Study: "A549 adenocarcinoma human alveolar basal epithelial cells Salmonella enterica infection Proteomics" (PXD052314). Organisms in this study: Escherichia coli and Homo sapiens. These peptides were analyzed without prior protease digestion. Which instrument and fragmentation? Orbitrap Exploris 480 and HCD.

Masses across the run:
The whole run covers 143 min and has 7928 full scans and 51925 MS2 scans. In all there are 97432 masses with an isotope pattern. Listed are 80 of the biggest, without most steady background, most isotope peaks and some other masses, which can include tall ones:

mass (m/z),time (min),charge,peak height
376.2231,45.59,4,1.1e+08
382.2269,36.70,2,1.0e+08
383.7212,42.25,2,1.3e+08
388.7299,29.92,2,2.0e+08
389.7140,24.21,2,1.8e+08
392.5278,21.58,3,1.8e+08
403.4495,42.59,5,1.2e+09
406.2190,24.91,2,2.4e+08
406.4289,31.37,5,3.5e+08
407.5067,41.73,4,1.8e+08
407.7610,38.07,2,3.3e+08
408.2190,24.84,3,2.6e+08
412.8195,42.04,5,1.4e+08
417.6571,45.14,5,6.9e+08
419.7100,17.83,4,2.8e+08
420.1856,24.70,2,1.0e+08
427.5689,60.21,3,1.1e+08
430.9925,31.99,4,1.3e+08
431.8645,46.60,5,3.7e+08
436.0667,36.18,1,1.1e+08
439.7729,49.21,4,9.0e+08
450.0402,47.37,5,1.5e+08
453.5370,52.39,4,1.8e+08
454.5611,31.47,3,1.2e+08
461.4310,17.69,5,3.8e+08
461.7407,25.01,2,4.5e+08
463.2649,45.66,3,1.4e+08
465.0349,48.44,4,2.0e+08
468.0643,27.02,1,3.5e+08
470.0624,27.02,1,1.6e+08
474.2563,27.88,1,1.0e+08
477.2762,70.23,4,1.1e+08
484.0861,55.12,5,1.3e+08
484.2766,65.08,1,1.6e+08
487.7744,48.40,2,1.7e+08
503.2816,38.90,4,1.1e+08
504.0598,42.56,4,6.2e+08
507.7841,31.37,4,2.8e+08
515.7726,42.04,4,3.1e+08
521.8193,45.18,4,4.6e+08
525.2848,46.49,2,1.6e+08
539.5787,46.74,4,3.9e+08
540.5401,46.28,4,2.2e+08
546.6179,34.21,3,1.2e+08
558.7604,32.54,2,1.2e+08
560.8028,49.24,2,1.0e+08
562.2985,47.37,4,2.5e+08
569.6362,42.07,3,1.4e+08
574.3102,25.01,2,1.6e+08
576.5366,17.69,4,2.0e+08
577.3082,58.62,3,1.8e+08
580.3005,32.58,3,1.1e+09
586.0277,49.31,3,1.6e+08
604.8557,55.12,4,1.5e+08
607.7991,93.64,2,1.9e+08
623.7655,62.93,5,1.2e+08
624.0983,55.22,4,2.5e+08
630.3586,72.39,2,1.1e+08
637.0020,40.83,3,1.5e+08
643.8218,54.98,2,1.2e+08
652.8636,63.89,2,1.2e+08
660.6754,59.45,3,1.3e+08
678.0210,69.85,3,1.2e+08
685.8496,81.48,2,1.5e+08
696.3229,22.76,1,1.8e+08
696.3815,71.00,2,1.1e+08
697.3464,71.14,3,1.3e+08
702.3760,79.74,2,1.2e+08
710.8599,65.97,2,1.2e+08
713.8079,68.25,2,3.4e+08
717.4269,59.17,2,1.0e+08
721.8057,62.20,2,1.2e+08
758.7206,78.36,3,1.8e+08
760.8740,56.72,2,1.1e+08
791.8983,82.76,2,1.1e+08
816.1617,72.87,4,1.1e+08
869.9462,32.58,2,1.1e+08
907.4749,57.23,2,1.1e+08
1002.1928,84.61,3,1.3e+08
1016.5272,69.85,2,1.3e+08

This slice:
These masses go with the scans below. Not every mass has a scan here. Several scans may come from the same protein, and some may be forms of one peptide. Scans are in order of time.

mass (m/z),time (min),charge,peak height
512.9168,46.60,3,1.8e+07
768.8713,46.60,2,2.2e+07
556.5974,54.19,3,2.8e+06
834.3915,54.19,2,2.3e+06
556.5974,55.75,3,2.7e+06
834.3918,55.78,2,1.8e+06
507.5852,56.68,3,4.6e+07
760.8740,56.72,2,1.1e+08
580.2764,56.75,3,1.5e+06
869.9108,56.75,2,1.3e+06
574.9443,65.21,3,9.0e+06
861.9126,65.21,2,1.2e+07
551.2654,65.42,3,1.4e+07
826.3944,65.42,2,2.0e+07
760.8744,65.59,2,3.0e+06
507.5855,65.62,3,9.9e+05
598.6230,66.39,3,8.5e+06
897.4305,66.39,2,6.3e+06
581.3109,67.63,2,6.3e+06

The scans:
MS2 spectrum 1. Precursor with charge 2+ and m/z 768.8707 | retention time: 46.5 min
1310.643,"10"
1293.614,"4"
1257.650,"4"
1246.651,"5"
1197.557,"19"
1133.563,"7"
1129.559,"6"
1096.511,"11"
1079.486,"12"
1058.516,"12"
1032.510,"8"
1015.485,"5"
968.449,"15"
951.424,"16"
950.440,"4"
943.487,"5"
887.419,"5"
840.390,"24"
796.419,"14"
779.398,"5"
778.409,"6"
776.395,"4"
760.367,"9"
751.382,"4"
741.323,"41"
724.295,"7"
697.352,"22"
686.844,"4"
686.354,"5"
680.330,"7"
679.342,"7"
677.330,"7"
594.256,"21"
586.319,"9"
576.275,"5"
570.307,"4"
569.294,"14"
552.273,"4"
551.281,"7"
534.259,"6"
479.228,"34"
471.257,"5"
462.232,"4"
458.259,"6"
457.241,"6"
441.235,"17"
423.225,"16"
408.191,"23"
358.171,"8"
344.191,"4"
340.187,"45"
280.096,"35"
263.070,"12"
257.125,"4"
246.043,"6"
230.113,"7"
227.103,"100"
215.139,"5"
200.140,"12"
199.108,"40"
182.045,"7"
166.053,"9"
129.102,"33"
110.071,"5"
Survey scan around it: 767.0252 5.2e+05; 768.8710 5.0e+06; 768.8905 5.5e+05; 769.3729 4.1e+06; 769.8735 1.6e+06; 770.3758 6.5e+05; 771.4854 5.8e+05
Likeliest peptide: PELTQQVFDAKNM(+15.99)
Confidence: 99%
Close rivals: none in contention
Source protein: Tubulin beta chain (TUBB, P07437)
Fragment ions: y1 (166.053), a2 (199.108), internal-AK (200.140), internal-LT (215.139), b2 (227.103), internal-TQ (230.113), internal-QQ (257.125), y2-17 (263.070), y2 (280.096), b3 (340.187), y3-64 (344.191), internal-TQQ (358.171), y3 (408.191), b4-18 (423.225), b4 (441.235), internal-TQQV (457.241), internal-FDAK (462.232), internal-LTQQ (471.257), y4 (479.228), b5-18 (551.281), b5 (569.294), y5 (594.256), y6-64 (677.330), b6-18 (679.342), b6-17 (680.330), b12^2 (686.354), b6 (697.352), y6-17 (724.295), y6 (741.323), y7-64 (776.395), b7-18 (778.409), b7-17 (779.398), b7 (796.419), y7 (840.390), b8 (943.487), y8-18 (950.440), y8-17 (951.424), y8 (968.449), y9-64 (1032.510), b9 (1058.516), y9-17 (1079.486), y9 (1096.511), b10 (1129.559), y10-64 (1133.563), y10 (1197.557), y11-64 (1246.651), b11 (1257.650), y11-17 (1293.614), y11 (1310.643)

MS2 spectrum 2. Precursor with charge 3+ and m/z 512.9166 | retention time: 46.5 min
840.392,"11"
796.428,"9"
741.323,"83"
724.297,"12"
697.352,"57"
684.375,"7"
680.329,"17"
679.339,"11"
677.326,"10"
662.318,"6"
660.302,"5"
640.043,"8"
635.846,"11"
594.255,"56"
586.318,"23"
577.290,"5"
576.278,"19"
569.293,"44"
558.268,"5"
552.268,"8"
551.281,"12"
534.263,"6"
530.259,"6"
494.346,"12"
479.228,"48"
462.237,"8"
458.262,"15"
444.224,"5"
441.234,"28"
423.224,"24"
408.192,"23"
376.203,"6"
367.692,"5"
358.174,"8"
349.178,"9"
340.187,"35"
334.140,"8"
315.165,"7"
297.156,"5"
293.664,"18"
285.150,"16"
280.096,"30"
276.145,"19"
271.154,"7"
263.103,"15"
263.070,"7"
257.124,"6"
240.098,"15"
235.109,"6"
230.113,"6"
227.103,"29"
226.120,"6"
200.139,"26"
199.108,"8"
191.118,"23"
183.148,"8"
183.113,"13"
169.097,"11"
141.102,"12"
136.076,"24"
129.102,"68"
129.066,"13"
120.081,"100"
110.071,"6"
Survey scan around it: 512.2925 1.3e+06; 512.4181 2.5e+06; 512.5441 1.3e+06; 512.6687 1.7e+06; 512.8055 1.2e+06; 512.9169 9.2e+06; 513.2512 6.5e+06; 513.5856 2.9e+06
The same neutral mass as scan 1, in a different charge state and at about the same time. Recurring here: that scan's b6, b7, y2, y3, y4, y5, y6 and y7.
Likeliest peptide: PELTQQVFDAKNM(+15.99)
Confidence: 99%
Close rivals: none in contention
Source protein: Tubulin beta chain (TUBB, P07437)
Fragment ions: imm F (120.081), a2 (199.108), internal-AK (200.139), b2 (227.103), internal-TQ (230.113), internal-FD-28 (235.109), internal-QQ (257.124), y2-17 (263.070), internal-FD (263.103), y2 (280.096), internal-DAK (315.165), internal-FDA (334.140), b3 (340.187), internal-TQQ (358.174), y3 (408.192), b4-18 (423.224), b4 (441.234), internal-FDAK (462.237), y4 (479.228), y5-64 (530.259), b5-18 (551.281), b5-17 (552.268), b5 (569.293), y5 (594.255), y6-64 (677.326), b6-18 (679.339), b6-17 (680.329), b6 (697.352), y6-17 (724.297), y6 (741.323), b7 (796.428), y7 (840.392)

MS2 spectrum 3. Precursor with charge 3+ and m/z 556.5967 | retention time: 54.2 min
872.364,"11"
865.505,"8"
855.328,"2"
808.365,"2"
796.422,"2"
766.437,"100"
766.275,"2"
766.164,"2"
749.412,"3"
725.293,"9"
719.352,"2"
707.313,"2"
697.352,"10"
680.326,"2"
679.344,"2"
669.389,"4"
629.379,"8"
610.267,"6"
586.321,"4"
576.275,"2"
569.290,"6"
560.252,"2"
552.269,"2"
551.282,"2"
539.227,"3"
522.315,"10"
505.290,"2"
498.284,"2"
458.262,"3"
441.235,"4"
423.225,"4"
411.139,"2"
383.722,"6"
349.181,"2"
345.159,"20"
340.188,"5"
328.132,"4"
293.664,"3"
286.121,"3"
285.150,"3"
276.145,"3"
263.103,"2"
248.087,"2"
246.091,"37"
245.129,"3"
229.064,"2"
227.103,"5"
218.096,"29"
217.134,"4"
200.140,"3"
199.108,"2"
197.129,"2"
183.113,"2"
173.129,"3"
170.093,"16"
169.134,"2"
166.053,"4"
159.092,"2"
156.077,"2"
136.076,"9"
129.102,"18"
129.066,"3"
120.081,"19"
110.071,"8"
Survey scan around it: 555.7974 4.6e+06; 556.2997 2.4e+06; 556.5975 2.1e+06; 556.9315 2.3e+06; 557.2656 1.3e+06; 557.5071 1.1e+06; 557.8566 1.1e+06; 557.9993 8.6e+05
Compared with scan 2, the neutral mass is about 131.04 Da heavier. The peaks in common include scan 2's b2, b3, b4, b5, b6 and b7. Shifted by that mass: scan 2's y2 to 411.139 (y3 here), y3 to 539.227 (y4 here), y4 to 610.267 (y5 here), y5 to 725.293 (y6 here), y6 to 872.364 (y7 here).
Likeliest peptide: PELTQQVFDAKNMM(+15.99)
Confidence: 75%
Close rivals: PELTQQVFDAKNM(+15.99)M 20%
These differ only in where the modification sits.
Source protein: Tubulin beta chain (TUBB, P07437)
Fragment ions (best match): imm F (120.081), y1 (166.053), a2 (199.108), b2 (227.103), b3 (340.188), y3 (411.139), b4-18 (423.225), b4 (441.235), y4 (539.227), b5-18 (551.282), b5-17 (552.269), b5 (569.290), y5 (610.267), b6-18 (679.344), b6-17 (680.326), b6 (697.352), y6 (725.293), b7 (796.422), y7-64 (808.365), y7-17 (855.328), y7 (872.364)
Another precursor seems to contribute: NMVPFPRLH, 2+, precursor 555.80. Ions: y1 (156.077), b2 (246.091), b3 (345.159), y4 (522.315), y6 (766.437), y7 (865.505)

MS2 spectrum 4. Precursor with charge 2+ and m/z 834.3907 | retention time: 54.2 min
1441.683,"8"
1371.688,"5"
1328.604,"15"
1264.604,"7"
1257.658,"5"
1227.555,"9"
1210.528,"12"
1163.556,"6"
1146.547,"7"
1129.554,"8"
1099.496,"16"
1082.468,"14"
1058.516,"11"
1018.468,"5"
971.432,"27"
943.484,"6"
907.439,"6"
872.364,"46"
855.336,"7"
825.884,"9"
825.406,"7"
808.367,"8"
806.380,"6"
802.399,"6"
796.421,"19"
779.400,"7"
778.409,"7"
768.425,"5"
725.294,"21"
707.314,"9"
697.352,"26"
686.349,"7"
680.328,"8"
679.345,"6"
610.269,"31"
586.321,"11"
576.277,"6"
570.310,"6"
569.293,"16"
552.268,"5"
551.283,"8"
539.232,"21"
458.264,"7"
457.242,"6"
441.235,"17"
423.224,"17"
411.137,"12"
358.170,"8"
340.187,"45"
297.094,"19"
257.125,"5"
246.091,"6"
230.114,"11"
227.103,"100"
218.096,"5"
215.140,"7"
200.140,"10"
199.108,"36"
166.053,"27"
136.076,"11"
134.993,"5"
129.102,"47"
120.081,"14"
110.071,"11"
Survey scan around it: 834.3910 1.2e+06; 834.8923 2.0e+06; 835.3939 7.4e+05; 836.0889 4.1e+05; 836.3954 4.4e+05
Relative to scan 2, the neutral mass is about 131.04 Da heavier. Recurring here: that scan's b2, b3, b4, b5, b6 and b7. Moved by the same mass: that scan's y2 to 411.137 (y3 here), y3 to 539.232 (y4 here), y4 to 610.269 (y5 here), y5 to 725.294 (y6 here), y6 to 872.364 (y7 here).
Likeliest peptide: PELTQQVFDAKNMM(+15.99)
Confidence: 98%
Close rivals: none in contention
Source protein: Tubulin beta chain (TUBB, P07437)
Fragment ions: imm F (120.081), y1 (166.053), a2 (199.108), internal-AK (200.140), internal-LT (215.140), internal-NM-28 (218.096), b2 (227.103), internal-TQ (230.114), internal-NM (246.091), internal-QQ (257.125), y2 (297.094), b3 (340.187), internal-TQQ (358.170), y3 (411.137), b4-18 (423.224), b4 (441.235), internal-TQQV (457.242), y4 (539.232), b5-18 (551.283), b5-17 (552.268), b5 (569.293), y5 (610.269), b6-18 (679.345), b6-17 (680.328), b12^2 (686.349), b6 (697.352), y6 (725.294), a7 (768.425), b7-18 (778.409), b7-17 (779.400), b7 (796.421), precursor-64^2 (802.399), y7-64 (808.367), precursor-17^2 (825.884), y7-17 (855.336), y7 (872.364), y8-64 (907.439), b8 (943.484), y8 (971.432), b9 (1058.516), y9-17 (1082.468), y9 (1099.496), b10 (1129.554), y10-64 (1163.556), y10-17 (1210.528), y10 (1227.555), b11 (1257.658), y11-64 (1264.604), y11 (1328.604), b12 (1371.688), y12 (1441.683)

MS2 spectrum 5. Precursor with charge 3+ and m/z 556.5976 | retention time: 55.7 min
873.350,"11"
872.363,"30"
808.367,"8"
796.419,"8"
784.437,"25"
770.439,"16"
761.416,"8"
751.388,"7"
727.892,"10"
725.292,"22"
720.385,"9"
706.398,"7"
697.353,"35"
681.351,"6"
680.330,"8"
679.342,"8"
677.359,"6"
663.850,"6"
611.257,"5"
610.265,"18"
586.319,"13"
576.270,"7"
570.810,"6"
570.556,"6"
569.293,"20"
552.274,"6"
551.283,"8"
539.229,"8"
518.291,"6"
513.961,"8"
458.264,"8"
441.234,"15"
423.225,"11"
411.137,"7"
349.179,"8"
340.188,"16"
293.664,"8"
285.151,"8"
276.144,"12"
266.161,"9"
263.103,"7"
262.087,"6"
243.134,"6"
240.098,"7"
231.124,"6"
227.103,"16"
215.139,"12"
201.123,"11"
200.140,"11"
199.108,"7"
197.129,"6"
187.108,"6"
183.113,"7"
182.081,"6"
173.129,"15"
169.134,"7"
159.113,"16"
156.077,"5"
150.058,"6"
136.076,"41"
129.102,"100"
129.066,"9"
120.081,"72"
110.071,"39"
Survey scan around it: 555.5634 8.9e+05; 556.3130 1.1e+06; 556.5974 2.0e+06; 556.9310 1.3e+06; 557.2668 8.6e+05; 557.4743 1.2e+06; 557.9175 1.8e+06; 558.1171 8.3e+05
Same neutral mass as scan 4, in a different charge state, but 2 min later. A modification may sit on another residue here, which would move the fragments between the two sites. The peaks in common include that scan's b5, b6, b7, y3, y4, y5, y6 and y7.
Likeliest peptide: PELTQQVFDAKNM(+15.99)M
Confidence: 95%
Close rivals: none in contention
Source protein: Tubulin beta chain (TUBB, P07437)
Fragment ions: imm F (120.081), y1 (150.058), a2 (199.108), b2 (227.103), b3 (340.188), y3 (411.137), b4-18 (423.225), b4 (441.234), y4 (539.229), b5-18 (551.283), b5 (569.293), y5 (610.265), b6-18 (679.342), b6-17 (680.330), b6 (697.353), y6 (725.292), b7 (796.419), y7-64 (808.367), y7 (872.363)

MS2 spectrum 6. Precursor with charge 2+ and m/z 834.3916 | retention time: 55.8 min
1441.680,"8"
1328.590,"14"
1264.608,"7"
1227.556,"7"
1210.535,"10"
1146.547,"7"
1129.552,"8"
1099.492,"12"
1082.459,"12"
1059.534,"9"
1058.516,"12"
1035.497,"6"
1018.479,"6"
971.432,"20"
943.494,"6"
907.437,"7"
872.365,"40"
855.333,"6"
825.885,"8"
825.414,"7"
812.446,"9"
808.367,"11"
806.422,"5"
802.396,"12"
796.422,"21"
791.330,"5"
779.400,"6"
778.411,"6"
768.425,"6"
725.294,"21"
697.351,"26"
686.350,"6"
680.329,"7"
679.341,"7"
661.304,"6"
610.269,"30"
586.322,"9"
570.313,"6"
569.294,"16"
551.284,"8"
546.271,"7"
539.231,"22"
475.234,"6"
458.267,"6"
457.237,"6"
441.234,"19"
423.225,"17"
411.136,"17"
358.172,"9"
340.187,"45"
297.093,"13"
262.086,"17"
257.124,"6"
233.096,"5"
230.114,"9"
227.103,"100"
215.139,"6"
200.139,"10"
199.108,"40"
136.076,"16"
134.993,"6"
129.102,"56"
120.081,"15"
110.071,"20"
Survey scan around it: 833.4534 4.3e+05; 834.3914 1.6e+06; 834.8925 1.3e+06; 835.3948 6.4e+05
The same precursor as scan 4, but 2 min later. The peaks in common include scan 4's y5, y6, y7, y8, y9, y10, y11 and y12.
Likeliest peptide: PELTQQVFDAKNMM(+15.99)
Confidence: 60%
Close rivals: PELTQQVFDAKNM(+15.99)M 35%
These differ only in where the modification sits.
Source protein: Tubulin beta chain (TUBB, P07437)
Fragment ions (best match): imm F (120.081), a2 (199.108), internal-AK (200.139), internal-LT (215.139), b2 (227.103), internal-TQ (230.114), y2-64 (233.096), internal-QQ (257.124), y2 (297.093), b3 (340.187), internal-TQQ (358.172), y3 (411.136), b4-18 (423.225), b4 (441.234), internal-TQQV (457.237), y4-64 (475.234), y4 (539.231), y5-64 (546.271), b5-18 (551.284), b5 (569.294), y5 (610.269), b6-18 (679.341), b6-17 (680.329), b12^2 (686.350), b6 (697.351), y6 (725.294), a7 (768.425), b7-18 (778.411), b7-17 (779.400), b7 (796.422), precursor-64^2 (802.396), y7-64 (808.367), precursor-17^2 (825.885), y7-17 (855.333), y7 (872.365), y8-64 (907.437), b8 (943.494), y8 (971.432), y9-64 (1035.497), b9 (1058.516), y9-17 (1082.459), y9 (1099.492), b10 (1129.552), y10-17 (1210.535), y10 (1227.556), y11-64 (1264.608), y11 (1328.590), y12 (1441.680)

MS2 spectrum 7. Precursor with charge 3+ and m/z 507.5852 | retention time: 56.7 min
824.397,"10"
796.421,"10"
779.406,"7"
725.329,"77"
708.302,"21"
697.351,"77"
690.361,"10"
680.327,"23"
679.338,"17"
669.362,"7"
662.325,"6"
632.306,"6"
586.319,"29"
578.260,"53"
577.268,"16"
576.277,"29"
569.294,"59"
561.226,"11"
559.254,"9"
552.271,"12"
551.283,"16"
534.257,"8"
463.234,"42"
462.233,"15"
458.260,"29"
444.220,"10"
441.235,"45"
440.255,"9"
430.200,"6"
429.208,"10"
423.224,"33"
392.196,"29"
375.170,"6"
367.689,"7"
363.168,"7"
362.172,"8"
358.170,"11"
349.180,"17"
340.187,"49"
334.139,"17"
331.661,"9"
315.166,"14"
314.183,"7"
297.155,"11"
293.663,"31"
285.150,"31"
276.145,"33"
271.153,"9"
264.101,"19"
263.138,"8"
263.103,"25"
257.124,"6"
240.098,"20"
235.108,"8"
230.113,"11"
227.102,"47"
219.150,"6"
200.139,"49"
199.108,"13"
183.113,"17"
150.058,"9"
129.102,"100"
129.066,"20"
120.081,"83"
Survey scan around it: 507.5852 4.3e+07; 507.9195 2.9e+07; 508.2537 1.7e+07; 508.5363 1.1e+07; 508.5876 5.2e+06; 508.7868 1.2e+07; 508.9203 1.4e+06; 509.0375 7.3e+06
Relative to scan 1, the neutral mass is about 15.99 Da lighter. Shared peaks include that scan's b2, b3, b4, b5, b6 and b7. Moved by the same mass: that scan's y1 to 150.058, y2 to 264.101, y3 to 392.196, y4 to 463.234, y5 to 578.260.
Likeliest peptide: PELTQQVFDAKNM
Confidence: 99%
Close rivals: none in contention
Source protein: Tubulin beta chain (TUBB, P07437)
Fragment ions: imm F (120.081), y1 (150.058), a2 (199.108), internal-AK (200.139), b2 (227.102), internal-TQ (230.113), internal-FD-28 (235.108), internal-QQ (257.124), internal-FD (263.103), y2 (264.101), internal-AKN (314.183), internal-DAK (315.166), internal-FDA (334.139), b3 (340.187), internal-TQQ (358.170), internal-VFD (362.172), y6^2 (363.168), y3-17 (375.170), y3 (392.196), b4-18 (423.224), internal-DAKN (429.208), b4 (441.235), internal-FDAK (462.233), y4 (463.234), b5-18 (551.283), b5-17 (552.271), b5 (569.294), y5 (578.260), b6-18 (679.338), b6-17 (680.327), b6 (697.351), y6-17 (708.302), y6 (725.329), b7 (796.421), y7 (824.397)

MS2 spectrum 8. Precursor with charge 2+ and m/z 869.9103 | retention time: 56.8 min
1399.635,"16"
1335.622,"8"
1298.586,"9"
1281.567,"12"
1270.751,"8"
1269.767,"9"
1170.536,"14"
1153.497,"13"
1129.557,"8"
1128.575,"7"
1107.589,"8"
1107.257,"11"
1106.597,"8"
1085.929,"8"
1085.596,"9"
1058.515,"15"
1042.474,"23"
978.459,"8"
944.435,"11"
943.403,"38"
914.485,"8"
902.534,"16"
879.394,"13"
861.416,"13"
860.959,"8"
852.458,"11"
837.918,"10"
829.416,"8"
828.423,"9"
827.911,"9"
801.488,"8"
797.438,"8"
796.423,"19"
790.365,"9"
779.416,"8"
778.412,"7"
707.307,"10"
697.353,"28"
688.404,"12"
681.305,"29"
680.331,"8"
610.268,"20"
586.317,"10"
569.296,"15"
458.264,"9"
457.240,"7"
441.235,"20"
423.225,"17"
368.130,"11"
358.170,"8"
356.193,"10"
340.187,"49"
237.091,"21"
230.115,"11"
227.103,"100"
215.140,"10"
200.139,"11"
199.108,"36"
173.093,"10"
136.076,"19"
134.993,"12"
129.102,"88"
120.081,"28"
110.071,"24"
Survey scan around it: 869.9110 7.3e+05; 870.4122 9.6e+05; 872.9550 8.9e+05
Relative to scan 5, this peptide measures about 71.04 Da heavier. Recurring here: scan 5's b2, b3, b4, b5, b6 and b7. Shifted by that mass: that scan's y4 to 610.268 (y5 here), y5 to 681.305 (y6 here), y7 to 943.403 (y8 here).
Likeliest peptide: PELTQQVFDAKNMM(+15.99)A
Confidence: 95%
Close rivals: none in contention
Source protein: Tubulin beta chain (TUBB, P07437)
Fragment ions: imm F (120.081), y2-64 (173.093), a2 (199.108), internal-AK (200.139), internal-LT (215.140), b2 (227.103), internal-TQ (230.115), y2 (237.091), b3 (340.187), internal-QQV (356.193), internal-TQQ (358.170), y3 (368.130), b4-18 (423.225), b4 (441.235), internal-TQQV (457.240), b5 (569.296), y5 (610.268), b6-17 (680.331), y6 (681.305), b6 (697.353), b7-18 (778.412), b7 (796.423), precursor-64^2 (837.918), y8 (943.403), y9 (1042.474), b9 (1058.515), b10 (1129.557), y10-17 (1153.497), y10 (1170.536), y11-17 (1281.567), y11 (1298.586), y12 (1399.635)

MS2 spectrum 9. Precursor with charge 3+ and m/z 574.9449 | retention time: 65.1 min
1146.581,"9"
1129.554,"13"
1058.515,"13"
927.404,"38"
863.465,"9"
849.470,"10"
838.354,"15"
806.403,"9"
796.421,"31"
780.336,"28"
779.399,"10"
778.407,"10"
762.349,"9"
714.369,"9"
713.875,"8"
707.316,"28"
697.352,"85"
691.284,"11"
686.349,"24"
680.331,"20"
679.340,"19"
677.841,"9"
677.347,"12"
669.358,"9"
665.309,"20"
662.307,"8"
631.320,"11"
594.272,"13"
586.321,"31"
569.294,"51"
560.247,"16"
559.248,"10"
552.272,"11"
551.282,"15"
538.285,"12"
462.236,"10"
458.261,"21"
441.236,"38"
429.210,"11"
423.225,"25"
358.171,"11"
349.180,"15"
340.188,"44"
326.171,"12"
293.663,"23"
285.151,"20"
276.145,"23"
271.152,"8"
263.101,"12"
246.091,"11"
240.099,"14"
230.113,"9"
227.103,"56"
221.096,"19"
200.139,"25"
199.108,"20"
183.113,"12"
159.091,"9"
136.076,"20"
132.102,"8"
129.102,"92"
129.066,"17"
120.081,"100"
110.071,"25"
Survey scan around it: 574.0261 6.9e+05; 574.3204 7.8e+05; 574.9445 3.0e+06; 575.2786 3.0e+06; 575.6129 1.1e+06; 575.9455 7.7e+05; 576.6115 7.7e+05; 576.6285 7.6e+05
Against scan 8, the neutral mass is about 15.99 Da lighter. Shared peaks include scan 8's b2, b3, b4, b5, b6, b7, b9 and b10. Shifted by that mass: scan 8's y2 to 221.096, y5 to 594.272, y6 to 665.309, y8 to 927.404.
Likeliest peptide: PELTQQVFDAKNMMA
Confidence: 99%
Close rivals: none in contention
Source protein: Tubulin beta chain (TUBB, P07437)
Fragment ions: imm F (120.081), a2 (199.108), internal-AK (200.139), y2 (221.096), b2 (227.103), internal-TQ (230.113), internal-NM (246.091), internal-FD (263.101), b3 (340.188), internal-TQQ (358.171), b4-18 (423.225), internal-DAKN (429.210), b4 (441.236), internal-FDAK (462.236), b5-18 (551.282), b5-17 (552.272), b5 (569.294), y5 (594.272), y6 (665.309), a6 (669.358), b12-18^2 (677.347), b12-17^2 (677.841), b6-18 (679.340), b6-17 (680.331), b12^2 (686.349), b6 (697.352), b7-18 (778.407), b7-17 (779.399), y7 (780.336), b7 (796.421), y8 (927.404), b9 (1058.515), b10 (1129.554)

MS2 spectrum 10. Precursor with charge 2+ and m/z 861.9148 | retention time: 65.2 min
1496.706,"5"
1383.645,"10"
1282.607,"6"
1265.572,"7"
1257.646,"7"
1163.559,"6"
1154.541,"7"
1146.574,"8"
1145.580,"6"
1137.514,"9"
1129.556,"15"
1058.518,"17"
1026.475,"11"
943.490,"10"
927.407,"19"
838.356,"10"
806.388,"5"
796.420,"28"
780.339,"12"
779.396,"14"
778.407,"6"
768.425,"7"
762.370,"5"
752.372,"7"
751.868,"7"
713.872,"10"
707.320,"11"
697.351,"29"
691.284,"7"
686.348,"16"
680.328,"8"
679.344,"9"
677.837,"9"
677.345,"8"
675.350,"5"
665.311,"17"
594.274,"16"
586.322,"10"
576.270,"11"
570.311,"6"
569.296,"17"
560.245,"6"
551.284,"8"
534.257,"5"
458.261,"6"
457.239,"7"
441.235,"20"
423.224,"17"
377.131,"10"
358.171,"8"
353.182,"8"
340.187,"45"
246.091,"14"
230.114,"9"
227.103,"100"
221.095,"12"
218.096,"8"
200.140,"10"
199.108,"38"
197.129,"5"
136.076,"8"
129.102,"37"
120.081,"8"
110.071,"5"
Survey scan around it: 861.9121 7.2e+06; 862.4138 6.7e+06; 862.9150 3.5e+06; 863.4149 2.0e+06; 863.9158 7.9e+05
The same neutral mass as scan 9, at another charge and at about the same time. Shared peaks include scan 9's b9, b10, b12^2, y2, y5, y6, y7 and y8.
Likeliest peptide: PELTQQVFDAKNMMA
Confidence: 99%
Close rivals: none in contention
Source protein: Tubulin beta chain (TUBB, P07437)
Fragment ions: imm F (120.081), a2 (199.108), internal-AK (200.140), internal-NM-28 (218.096), y2 (221.095), b2 (227.103), internal-TQ (230.114), internal-NM (246.091), b3 (340.187), internal-TQQ (358.171), internal-NMM (377.131), b4-18 (423.224), b4 (441.235), internal-TQQV (457.239), b5-18 (551.284), b5 (569.296), y5 (594.274), y6 (665.311), b12-18^2 (677.345), b12-17^2 (677.837), b6-18 (679.344), b6-17 (680.328), b12^2 (686.348), b6 (697.351), b13^2 (751.868), b13^2 isotope (752.372), a7 (768.425), b7-18 (778.407), b7-17 (779.396), y7 (780.339), b7 (796.420), y8 (927.407), b8 (943.490), y9 (1026.475), b9 (1058.518), b10 (1129.556), y10-17 (1137.514), y10 (1154.541), b11 (1257.646), y11-17 (1265.572), y12 (1383.645)

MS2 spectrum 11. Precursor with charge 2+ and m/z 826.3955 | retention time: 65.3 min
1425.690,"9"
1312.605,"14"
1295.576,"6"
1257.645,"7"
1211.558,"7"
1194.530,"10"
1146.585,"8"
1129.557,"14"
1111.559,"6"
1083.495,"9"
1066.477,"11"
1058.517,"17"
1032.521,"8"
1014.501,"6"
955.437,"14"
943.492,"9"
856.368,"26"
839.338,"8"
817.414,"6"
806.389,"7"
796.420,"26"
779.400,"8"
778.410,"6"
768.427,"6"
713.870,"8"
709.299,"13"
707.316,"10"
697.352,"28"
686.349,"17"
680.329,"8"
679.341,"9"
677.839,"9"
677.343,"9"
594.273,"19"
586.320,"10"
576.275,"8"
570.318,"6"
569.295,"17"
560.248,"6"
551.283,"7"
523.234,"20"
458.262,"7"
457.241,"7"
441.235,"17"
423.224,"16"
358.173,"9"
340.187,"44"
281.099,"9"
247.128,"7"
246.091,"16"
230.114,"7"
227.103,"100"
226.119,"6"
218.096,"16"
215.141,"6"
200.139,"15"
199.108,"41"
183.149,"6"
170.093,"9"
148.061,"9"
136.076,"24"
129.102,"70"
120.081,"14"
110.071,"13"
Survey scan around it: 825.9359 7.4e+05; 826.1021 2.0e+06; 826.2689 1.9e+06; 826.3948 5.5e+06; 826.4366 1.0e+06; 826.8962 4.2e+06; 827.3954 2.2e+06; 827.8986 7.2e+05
Against scan 4, the neutral mass is about 15.99 Da lighter. The peaks in common include that scan's b5, b6, b7, b8, b9, b10, b11 and b12^2. Shifted by that mass: that scan's y2 to 281.099, y4 to 523.234, y5 to 594.273, y6 to 709.299, y7 to 856.368.
Likeliest peptide: PELTQQVFDAKNMM
Confidence: 99%
Close rivals: none in contention
Source protein: Tubulin beta chain (TUBB, P07437)
Fragment ions: imm F (120.081), a2 (199.108), internal-AK (200.139), internal-LT (215.141), internal-NM-28 (218.096), b2 (227.103), internal-TQ (230.114), internal-NM (246.091), y2 (281.099), b3 (340.187), internal-TQQ (358.173), b4-18 (423.224), b4 (441.235), internal-TQQV (457.241), y4 (523.234), b5-18 (551.283), b5 (569.295), y5 (594.273), b12-18^2 (677.343), b12-17^2 (677.839), b6-18 (679.341), b6-17 (680.329), b12^2 (686.349), b6 (697.352), y6 (709.299), a7 (768.427), b7-18 (778.410), b7-17 (779.400), b7 (796.420), y7-17 (839.338), y7 (856.368), b8 (943.492), y8 (955.437), b9 (1058.517), y9-17 (1066.477), y9 (1083.495), b10 (1129.557), y10-17 (1194.530), y10 (1211.558), b11 (1257.645), y11-17 (1295.576), y11 (1312.605), y12 (1425.690)

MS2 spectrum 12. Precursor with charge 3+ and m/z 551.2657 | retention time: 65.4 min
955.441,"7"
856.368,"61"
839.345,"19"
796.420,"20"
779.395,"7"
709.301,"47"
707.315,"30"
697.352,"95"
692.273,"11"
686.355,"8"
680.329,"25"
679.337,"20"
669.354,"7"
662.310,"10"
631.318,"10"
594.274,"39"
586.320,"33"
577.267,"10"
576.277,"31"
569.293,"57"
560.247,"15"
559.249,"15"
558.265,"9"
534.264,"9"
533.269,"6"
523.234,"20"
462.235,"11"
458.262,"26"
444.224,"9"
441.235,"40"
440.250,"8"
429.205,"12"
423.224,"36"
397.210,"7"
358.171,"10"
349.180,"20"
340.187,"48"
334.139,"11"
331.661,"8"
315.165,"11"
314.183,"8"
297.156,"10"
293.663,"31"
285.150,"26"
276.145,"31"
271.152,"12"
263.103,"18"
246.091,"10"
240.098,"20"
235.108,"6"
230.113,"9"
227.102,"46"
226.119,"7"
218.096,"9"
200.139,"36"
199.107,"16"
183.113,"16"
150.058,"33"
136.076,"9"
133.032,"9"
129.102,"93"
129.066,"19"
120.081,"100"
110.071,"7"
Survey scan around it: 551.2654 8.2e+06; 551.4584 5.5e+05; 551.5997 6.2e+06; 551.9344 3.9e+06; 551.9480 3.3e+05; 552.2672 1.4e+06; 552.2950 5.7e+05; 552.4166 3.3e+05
Same neutral mass as scan 11, at another charge and at about the same time. Shared peaks include that scan's b6, b7, b12^2, y4, y5, y6, y7 and y8.
Likeliest peptide: PELTQQVFDAKNMM
Confidence: 99%
Close rivals: none in contention
Source protein: Tubulin beta chain (TUBB, P07437)
Fragment ions: imm F (120.081), y1 (150.058), a2 (199.107), internal-AK (200.139), internal-NM-28 (218.096), b2 (227.102), internal-TQ (230.113), internal-FD-28 (235.108), internal-NM (246.091), internal-FD (263.103), internal-AKN (314.183), internal-DAK (315.165), internal-FDA (334.139), b3 (340.187), internal-TQQ (358.171), b4-18 (423.224), b4 (441.235), internal-FDAK (462.235), y4 (523.234), b5 (569.293), y5 (594.274), a6 (669.354), b6-18 (679.337), b6-17 (680.329), b12^2 (686.355), y6-17 (692.273), b6 (697.352), y6 (709.301), b7-17 (779.395), b7 (796.420), y7-17 (839.345), y7 (856.368), y8 (955.441)

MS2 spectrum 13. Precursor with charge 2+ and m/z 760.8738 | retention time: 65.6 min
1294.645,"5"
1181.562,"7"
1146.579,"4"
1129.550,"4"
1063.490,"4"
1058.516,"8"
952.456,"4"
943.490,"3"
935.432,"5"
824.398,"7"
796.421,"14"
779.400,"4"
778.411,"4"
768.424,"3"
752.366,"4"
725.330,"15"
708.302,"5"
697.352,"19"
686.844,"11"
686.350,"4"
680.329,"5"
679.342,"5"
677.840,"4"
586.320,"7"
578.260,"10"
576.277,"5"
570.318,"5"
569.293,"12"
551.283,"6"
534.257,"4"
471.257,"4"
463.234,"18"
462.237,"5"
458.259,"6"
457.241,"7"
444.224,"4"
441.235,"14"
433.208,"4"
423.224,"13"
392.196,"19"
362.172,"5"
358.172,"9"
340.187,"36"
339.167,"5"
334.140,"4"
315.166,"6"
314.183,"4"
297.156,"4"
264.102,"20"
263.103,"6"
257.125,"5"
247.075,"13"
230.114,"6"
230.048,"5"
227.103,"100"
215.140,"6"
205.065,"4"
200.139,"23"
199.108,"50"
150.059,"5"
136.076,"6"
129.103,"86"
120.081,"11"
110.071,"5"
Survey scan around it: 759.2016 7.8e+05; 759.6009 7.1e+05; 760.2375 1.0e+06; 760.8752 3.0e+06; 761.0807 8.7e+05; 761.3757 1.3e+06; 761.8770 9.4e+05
The same neutral mass as scan 7, at another charge, but 9 min later. Recurring here: scan 7's b7, y1, y2, y3, y4, y5, y6 and y7.
Likeliest peptide: PELTQQVFDAKNM
Confidence: 99%
Close rivals: none in contention
Source protein: Tubulin beta chain (TUBB, P07437)
Fragment ions: imm F (120.081), y1 (150.059), a2 (199.108), internal-AK (200.139), internal-LT (215.140), b2 (227.103), internal-TQ (230.114), y2-17 (247.075), internal-QQ (257.125), internal-FD (263.103), y2 (264.102), internal-AKN (314.183), internal-DAK (315.166), internal-FDA (334.140), b3 (340.187), internal-TQQ (358.172), internal-VFD (362.172), y3 (392.196), b4-18 (423.224), internal-VFDA (433.208), b4 (441.235), internal-TQQV (457.241), internal-FDAK (462.237), y4 (463.234), internal-LTQQ (471.257), b5-18 (551.283), b5 (569.293), y5 (578.260), b12-17^2 (677.840), b6-18 (679.342), b6-17 (680.329), b12^2 (686.350), b6 (697.352), y6-17 (708.302), y6 (725.330), precursor-17^2 (752.366), a7 (768.424), b7-18 (778.411), b7-17 (779.400), b7 (796.421), y7 (824.398), y8-17 (935.432), b8 (943.490), y8 (952.456), b9 (1058.516), y9-17 (1063.490), b10 (1129.550), y10 (1181.562), y11 (1294.645)

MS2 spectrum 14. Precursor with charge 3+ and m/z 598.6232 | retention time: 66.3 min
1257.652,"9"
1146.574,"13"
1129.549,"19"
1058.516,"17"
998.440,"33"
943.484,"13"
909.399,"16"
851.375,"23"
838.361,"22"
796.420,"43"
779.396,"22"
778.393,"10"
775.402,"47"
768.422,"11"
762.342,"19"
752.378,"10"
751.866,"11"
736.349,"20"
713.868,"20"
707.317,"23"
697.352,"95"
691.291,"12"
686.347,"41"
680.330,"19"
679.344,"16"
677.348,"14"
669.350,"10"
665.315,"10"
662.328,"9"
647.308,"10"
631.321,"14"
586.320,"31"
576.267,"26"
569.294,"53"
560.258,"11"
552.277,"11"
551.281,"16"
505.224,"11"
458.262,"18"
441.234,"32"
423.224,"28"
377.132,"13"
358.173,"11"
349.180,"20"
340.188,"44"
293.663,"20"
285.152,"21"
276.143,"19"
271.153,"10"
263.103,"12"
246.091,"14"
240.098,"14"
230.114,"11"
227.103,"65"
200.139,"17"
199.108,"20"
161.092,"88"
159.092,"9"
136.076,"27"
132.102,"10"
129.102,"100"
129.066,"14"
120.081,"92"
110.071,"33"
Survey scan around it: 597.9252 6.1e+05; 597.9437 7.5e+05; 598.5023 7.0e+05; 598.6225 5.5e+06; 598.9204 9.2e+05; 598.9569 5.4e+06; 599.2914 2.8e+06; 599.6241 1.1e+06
Compared with scan 10, the neutral mass is about 71.03 Da heavier. The peaks in common include scan 10's b6, b7, b8, b9, b10, b11, b12^2 and b13^2. Shifted by that mass: that scan's y5 to 665.315 (y6 here), y6 to 736.349 (y7 here), y7 to 851.375 (y8 here), y8 to 998.440 (y9 here).
Likeliest peptide: PELTQQVFDAKNMMAA
Confidence: 99%
Close rivals: none in contention
Source protein: Tubulin beta chain (TUBB, P07437)
Fragment ions: imm F (120.081), y2 (161.092), a2 (199.108), internal-AK (200.139), b2 (227.103), internal-TQ (230.114), internal-NM (246.091), internal-FD (263.103), b3 (340.188), internal-TQQ (358.173), internal-NMM (377.132), b4-18 (423.224), b4 (441.234), internal-KNMM (505.224), b5-18 (551.281), b5 (569.294), y6 (665.315), b12-18^2 (677.348), b6-18 (679.344), b6-17 (680.330), b12^2 (686.347), b6 (697.352), y7 (736.349), b13^2 (751.866), a7 (768.422), b7-17 (779.396), b7 (796.420), y8 (851.375), b8 (943.484), y9 (998.440), b9 (1058.516), b10 (1129.549), b11 (1257.652)

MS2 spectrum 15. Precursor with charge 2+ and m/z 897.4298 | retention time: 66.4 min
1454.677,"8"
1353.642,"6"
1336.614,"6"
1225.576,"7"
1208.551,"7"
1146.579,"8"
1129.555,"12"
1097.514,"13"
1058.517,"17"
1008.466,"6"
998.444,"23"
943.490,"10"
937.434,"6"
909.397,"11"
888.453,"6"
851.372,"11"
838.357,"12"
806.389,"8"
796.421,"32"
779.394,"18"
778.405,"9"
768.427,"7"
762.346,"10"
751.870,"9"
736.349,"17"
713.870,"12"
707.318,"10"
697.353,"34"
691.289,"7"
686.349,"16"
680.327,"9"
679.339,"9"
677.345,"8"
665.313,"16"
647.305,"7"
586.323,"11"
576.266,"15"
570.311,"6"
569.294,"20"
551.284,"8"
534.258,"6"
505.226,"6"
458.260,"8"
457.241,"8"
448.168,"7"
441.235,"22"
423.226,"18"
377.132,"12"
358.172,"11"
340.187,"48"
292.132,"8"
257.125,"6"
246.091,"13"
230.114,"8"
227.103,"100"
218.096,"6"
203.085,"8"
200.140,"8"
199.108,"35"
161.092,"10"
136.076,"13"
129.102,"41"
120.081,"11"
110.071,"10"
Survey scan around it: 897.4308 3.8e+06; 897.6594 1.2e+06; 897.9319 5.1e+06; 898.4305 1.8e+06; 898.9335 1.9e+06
The same neutral mass as scan 14, at another charge and at about the same time. Shared peaks include scan 14's b10, b12^2, b13^2, y2, y6, y7, y8 and y9.
Likeliest peptide: PELTQQVFDAKNMMAA
Confidence: 99%
Close rivals: none in contention
Source protein: Tubulin beta chain (TUBB, P07437)
Fragment ions: imm F (120.081), y2 (161.092), a2 (199.108), internal-AK (200.140), internal-MA (203.085), internal-NM-28 (218.096), b2 (227.103), internal-TQ (230.114), internal-NM (246.091), internal-QQ (257.125), y3 (292.132), b3 (340.187), internal-TQQ (358.172), internal-NMM (377.132), b4-18 (423.226), b4 (441.235), internal-NMMA (448.168), internal-TQQV (457.241), internal-KNMM (505.226), b5-18 (551.284), b5 (569.294), y6 (665.313), b12-18^2 (677.345), b6-18 (679.339), b6-17 (680.327), b12^2 (686.349), b6 (697.353), y7 (736.349), b13^2 (751.870), a7 (768.427), b7-18 (778.405), b7-17 (779.394), b7 (796.421), y8 (851.372), b8 (943.490), y9 (998.444), b9 (1058.517), y10 (1097.514), b10 (1129.555), y11-17 (1208.551), y11 (1225.576), y12-17 (1336.614), y12 (1353.642), y13 (1454.677)

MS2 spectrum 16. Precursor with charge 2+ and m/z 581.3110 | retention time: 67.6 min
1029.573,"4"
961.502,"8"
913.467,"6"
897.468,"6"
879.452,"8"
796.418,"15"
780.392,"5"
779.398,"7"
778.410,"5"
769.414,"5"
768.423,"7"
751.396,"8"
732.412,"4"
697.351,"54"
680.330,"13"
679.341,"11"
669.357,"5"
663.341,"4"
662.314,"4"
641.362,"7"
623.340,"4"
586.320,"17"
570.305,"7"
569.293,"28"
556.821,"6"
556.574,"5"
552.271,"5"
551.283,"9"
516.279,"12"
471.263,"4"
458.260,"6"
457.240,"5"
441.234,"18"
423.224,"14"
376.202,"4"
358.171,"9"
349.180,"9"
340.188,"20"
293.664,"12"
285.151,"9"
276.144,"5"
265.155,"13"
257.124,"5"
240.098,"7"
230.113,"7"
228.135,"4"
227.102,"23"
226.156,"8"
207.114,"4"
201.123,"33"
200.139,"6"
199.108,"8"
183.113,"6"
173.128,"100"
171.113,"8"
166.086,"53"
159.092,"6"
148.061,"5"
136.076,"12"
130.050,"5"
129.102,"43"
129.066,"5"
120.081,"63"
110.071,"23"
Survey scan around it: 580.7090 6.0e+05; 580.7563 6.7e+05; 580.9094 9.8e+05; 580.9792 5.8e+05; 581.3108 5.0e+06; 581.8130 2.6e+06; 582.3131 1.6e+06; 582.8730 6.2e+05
Likeliest peptide: TVPELTQQVF
Confidence: 99%
Close rivals: none in contention
Source protein: Tubulin beta chain (TUBB, P07437)
Fragment ions: imm F (120.081), y1 (166.086), a2 (173.128), b2-18 (183.113), b2 (201.123), y2 (265.155), internal-PEL (340.188), internal-TQQ (358.171), internal-PELT (441.234), internal-TQQV (457.240), internal-PELTQ (569.293), b6-18 (623.340), internal-PELTQQ (697.351), b7-18 (751.396), b7 (769.414), b8-18 (879.452), b8 (897.468), y8 (961.502)

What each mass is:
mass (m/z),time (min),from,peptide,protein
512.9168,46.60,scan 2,PELTQQVFDAKNM(+15.99),TUBB
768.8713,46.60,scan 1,PELTQQVFDAKNM(+15.99),TUBB
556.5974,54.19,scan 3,PELTQQVFDAKNMM(+15.99) (site uncertain),TUBB
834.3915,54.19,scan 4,PELTQQVFDAKNMM(+15.99),TUBB
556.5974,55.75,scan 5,PELTQQVFDAKNM(+15.99)M,TUBB
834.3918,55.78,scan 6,PELTQQVFDAKNMM(+15.99) (site uncertain),TUBB
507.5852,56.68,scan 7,PELTQQVFDAKNM,TUBB
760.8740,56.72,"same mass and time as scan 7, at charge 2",PELTQQVFDAKNM,TUBB
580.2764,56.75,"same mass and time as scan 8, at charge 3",PELTQQVFDAKNMM(+15.99)A,TUBB
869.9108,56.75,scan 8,PELTQQVFDAKNMM(+15.99)A,TUBB
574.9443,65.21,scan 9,PELTQQVFDAKNMMA,TUBB
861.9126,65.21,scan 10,PELTQQVFDAKNMMA,TUBB
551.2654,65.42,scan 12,PELTQQVFDAKNMM,TUBB
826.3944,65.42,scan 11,PELTQQVFDAKNMM,TUBB
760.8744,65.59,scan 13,PELTQQVFDAKNM,TUBB
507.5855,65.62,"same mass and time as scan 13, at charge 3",PELTQQVFDAKNM,TUBB
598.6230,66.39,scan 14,PELTQQVFDAKNMMAA,TUBB
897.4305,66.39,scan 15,PELTQQVFDAKNMMAA,TUBB
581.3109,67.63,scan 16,TVPELTQQVF,TUBB

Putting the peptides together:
- Scans 1, 2, 3, 4, 5, 6, 7, 8, 9, 10, 11, 12, 13, 14, 15 and 16: 5 peptides of Tubulin beta chain (TUBB, P07437). These scans cover residues 285-302 of its 444 residues.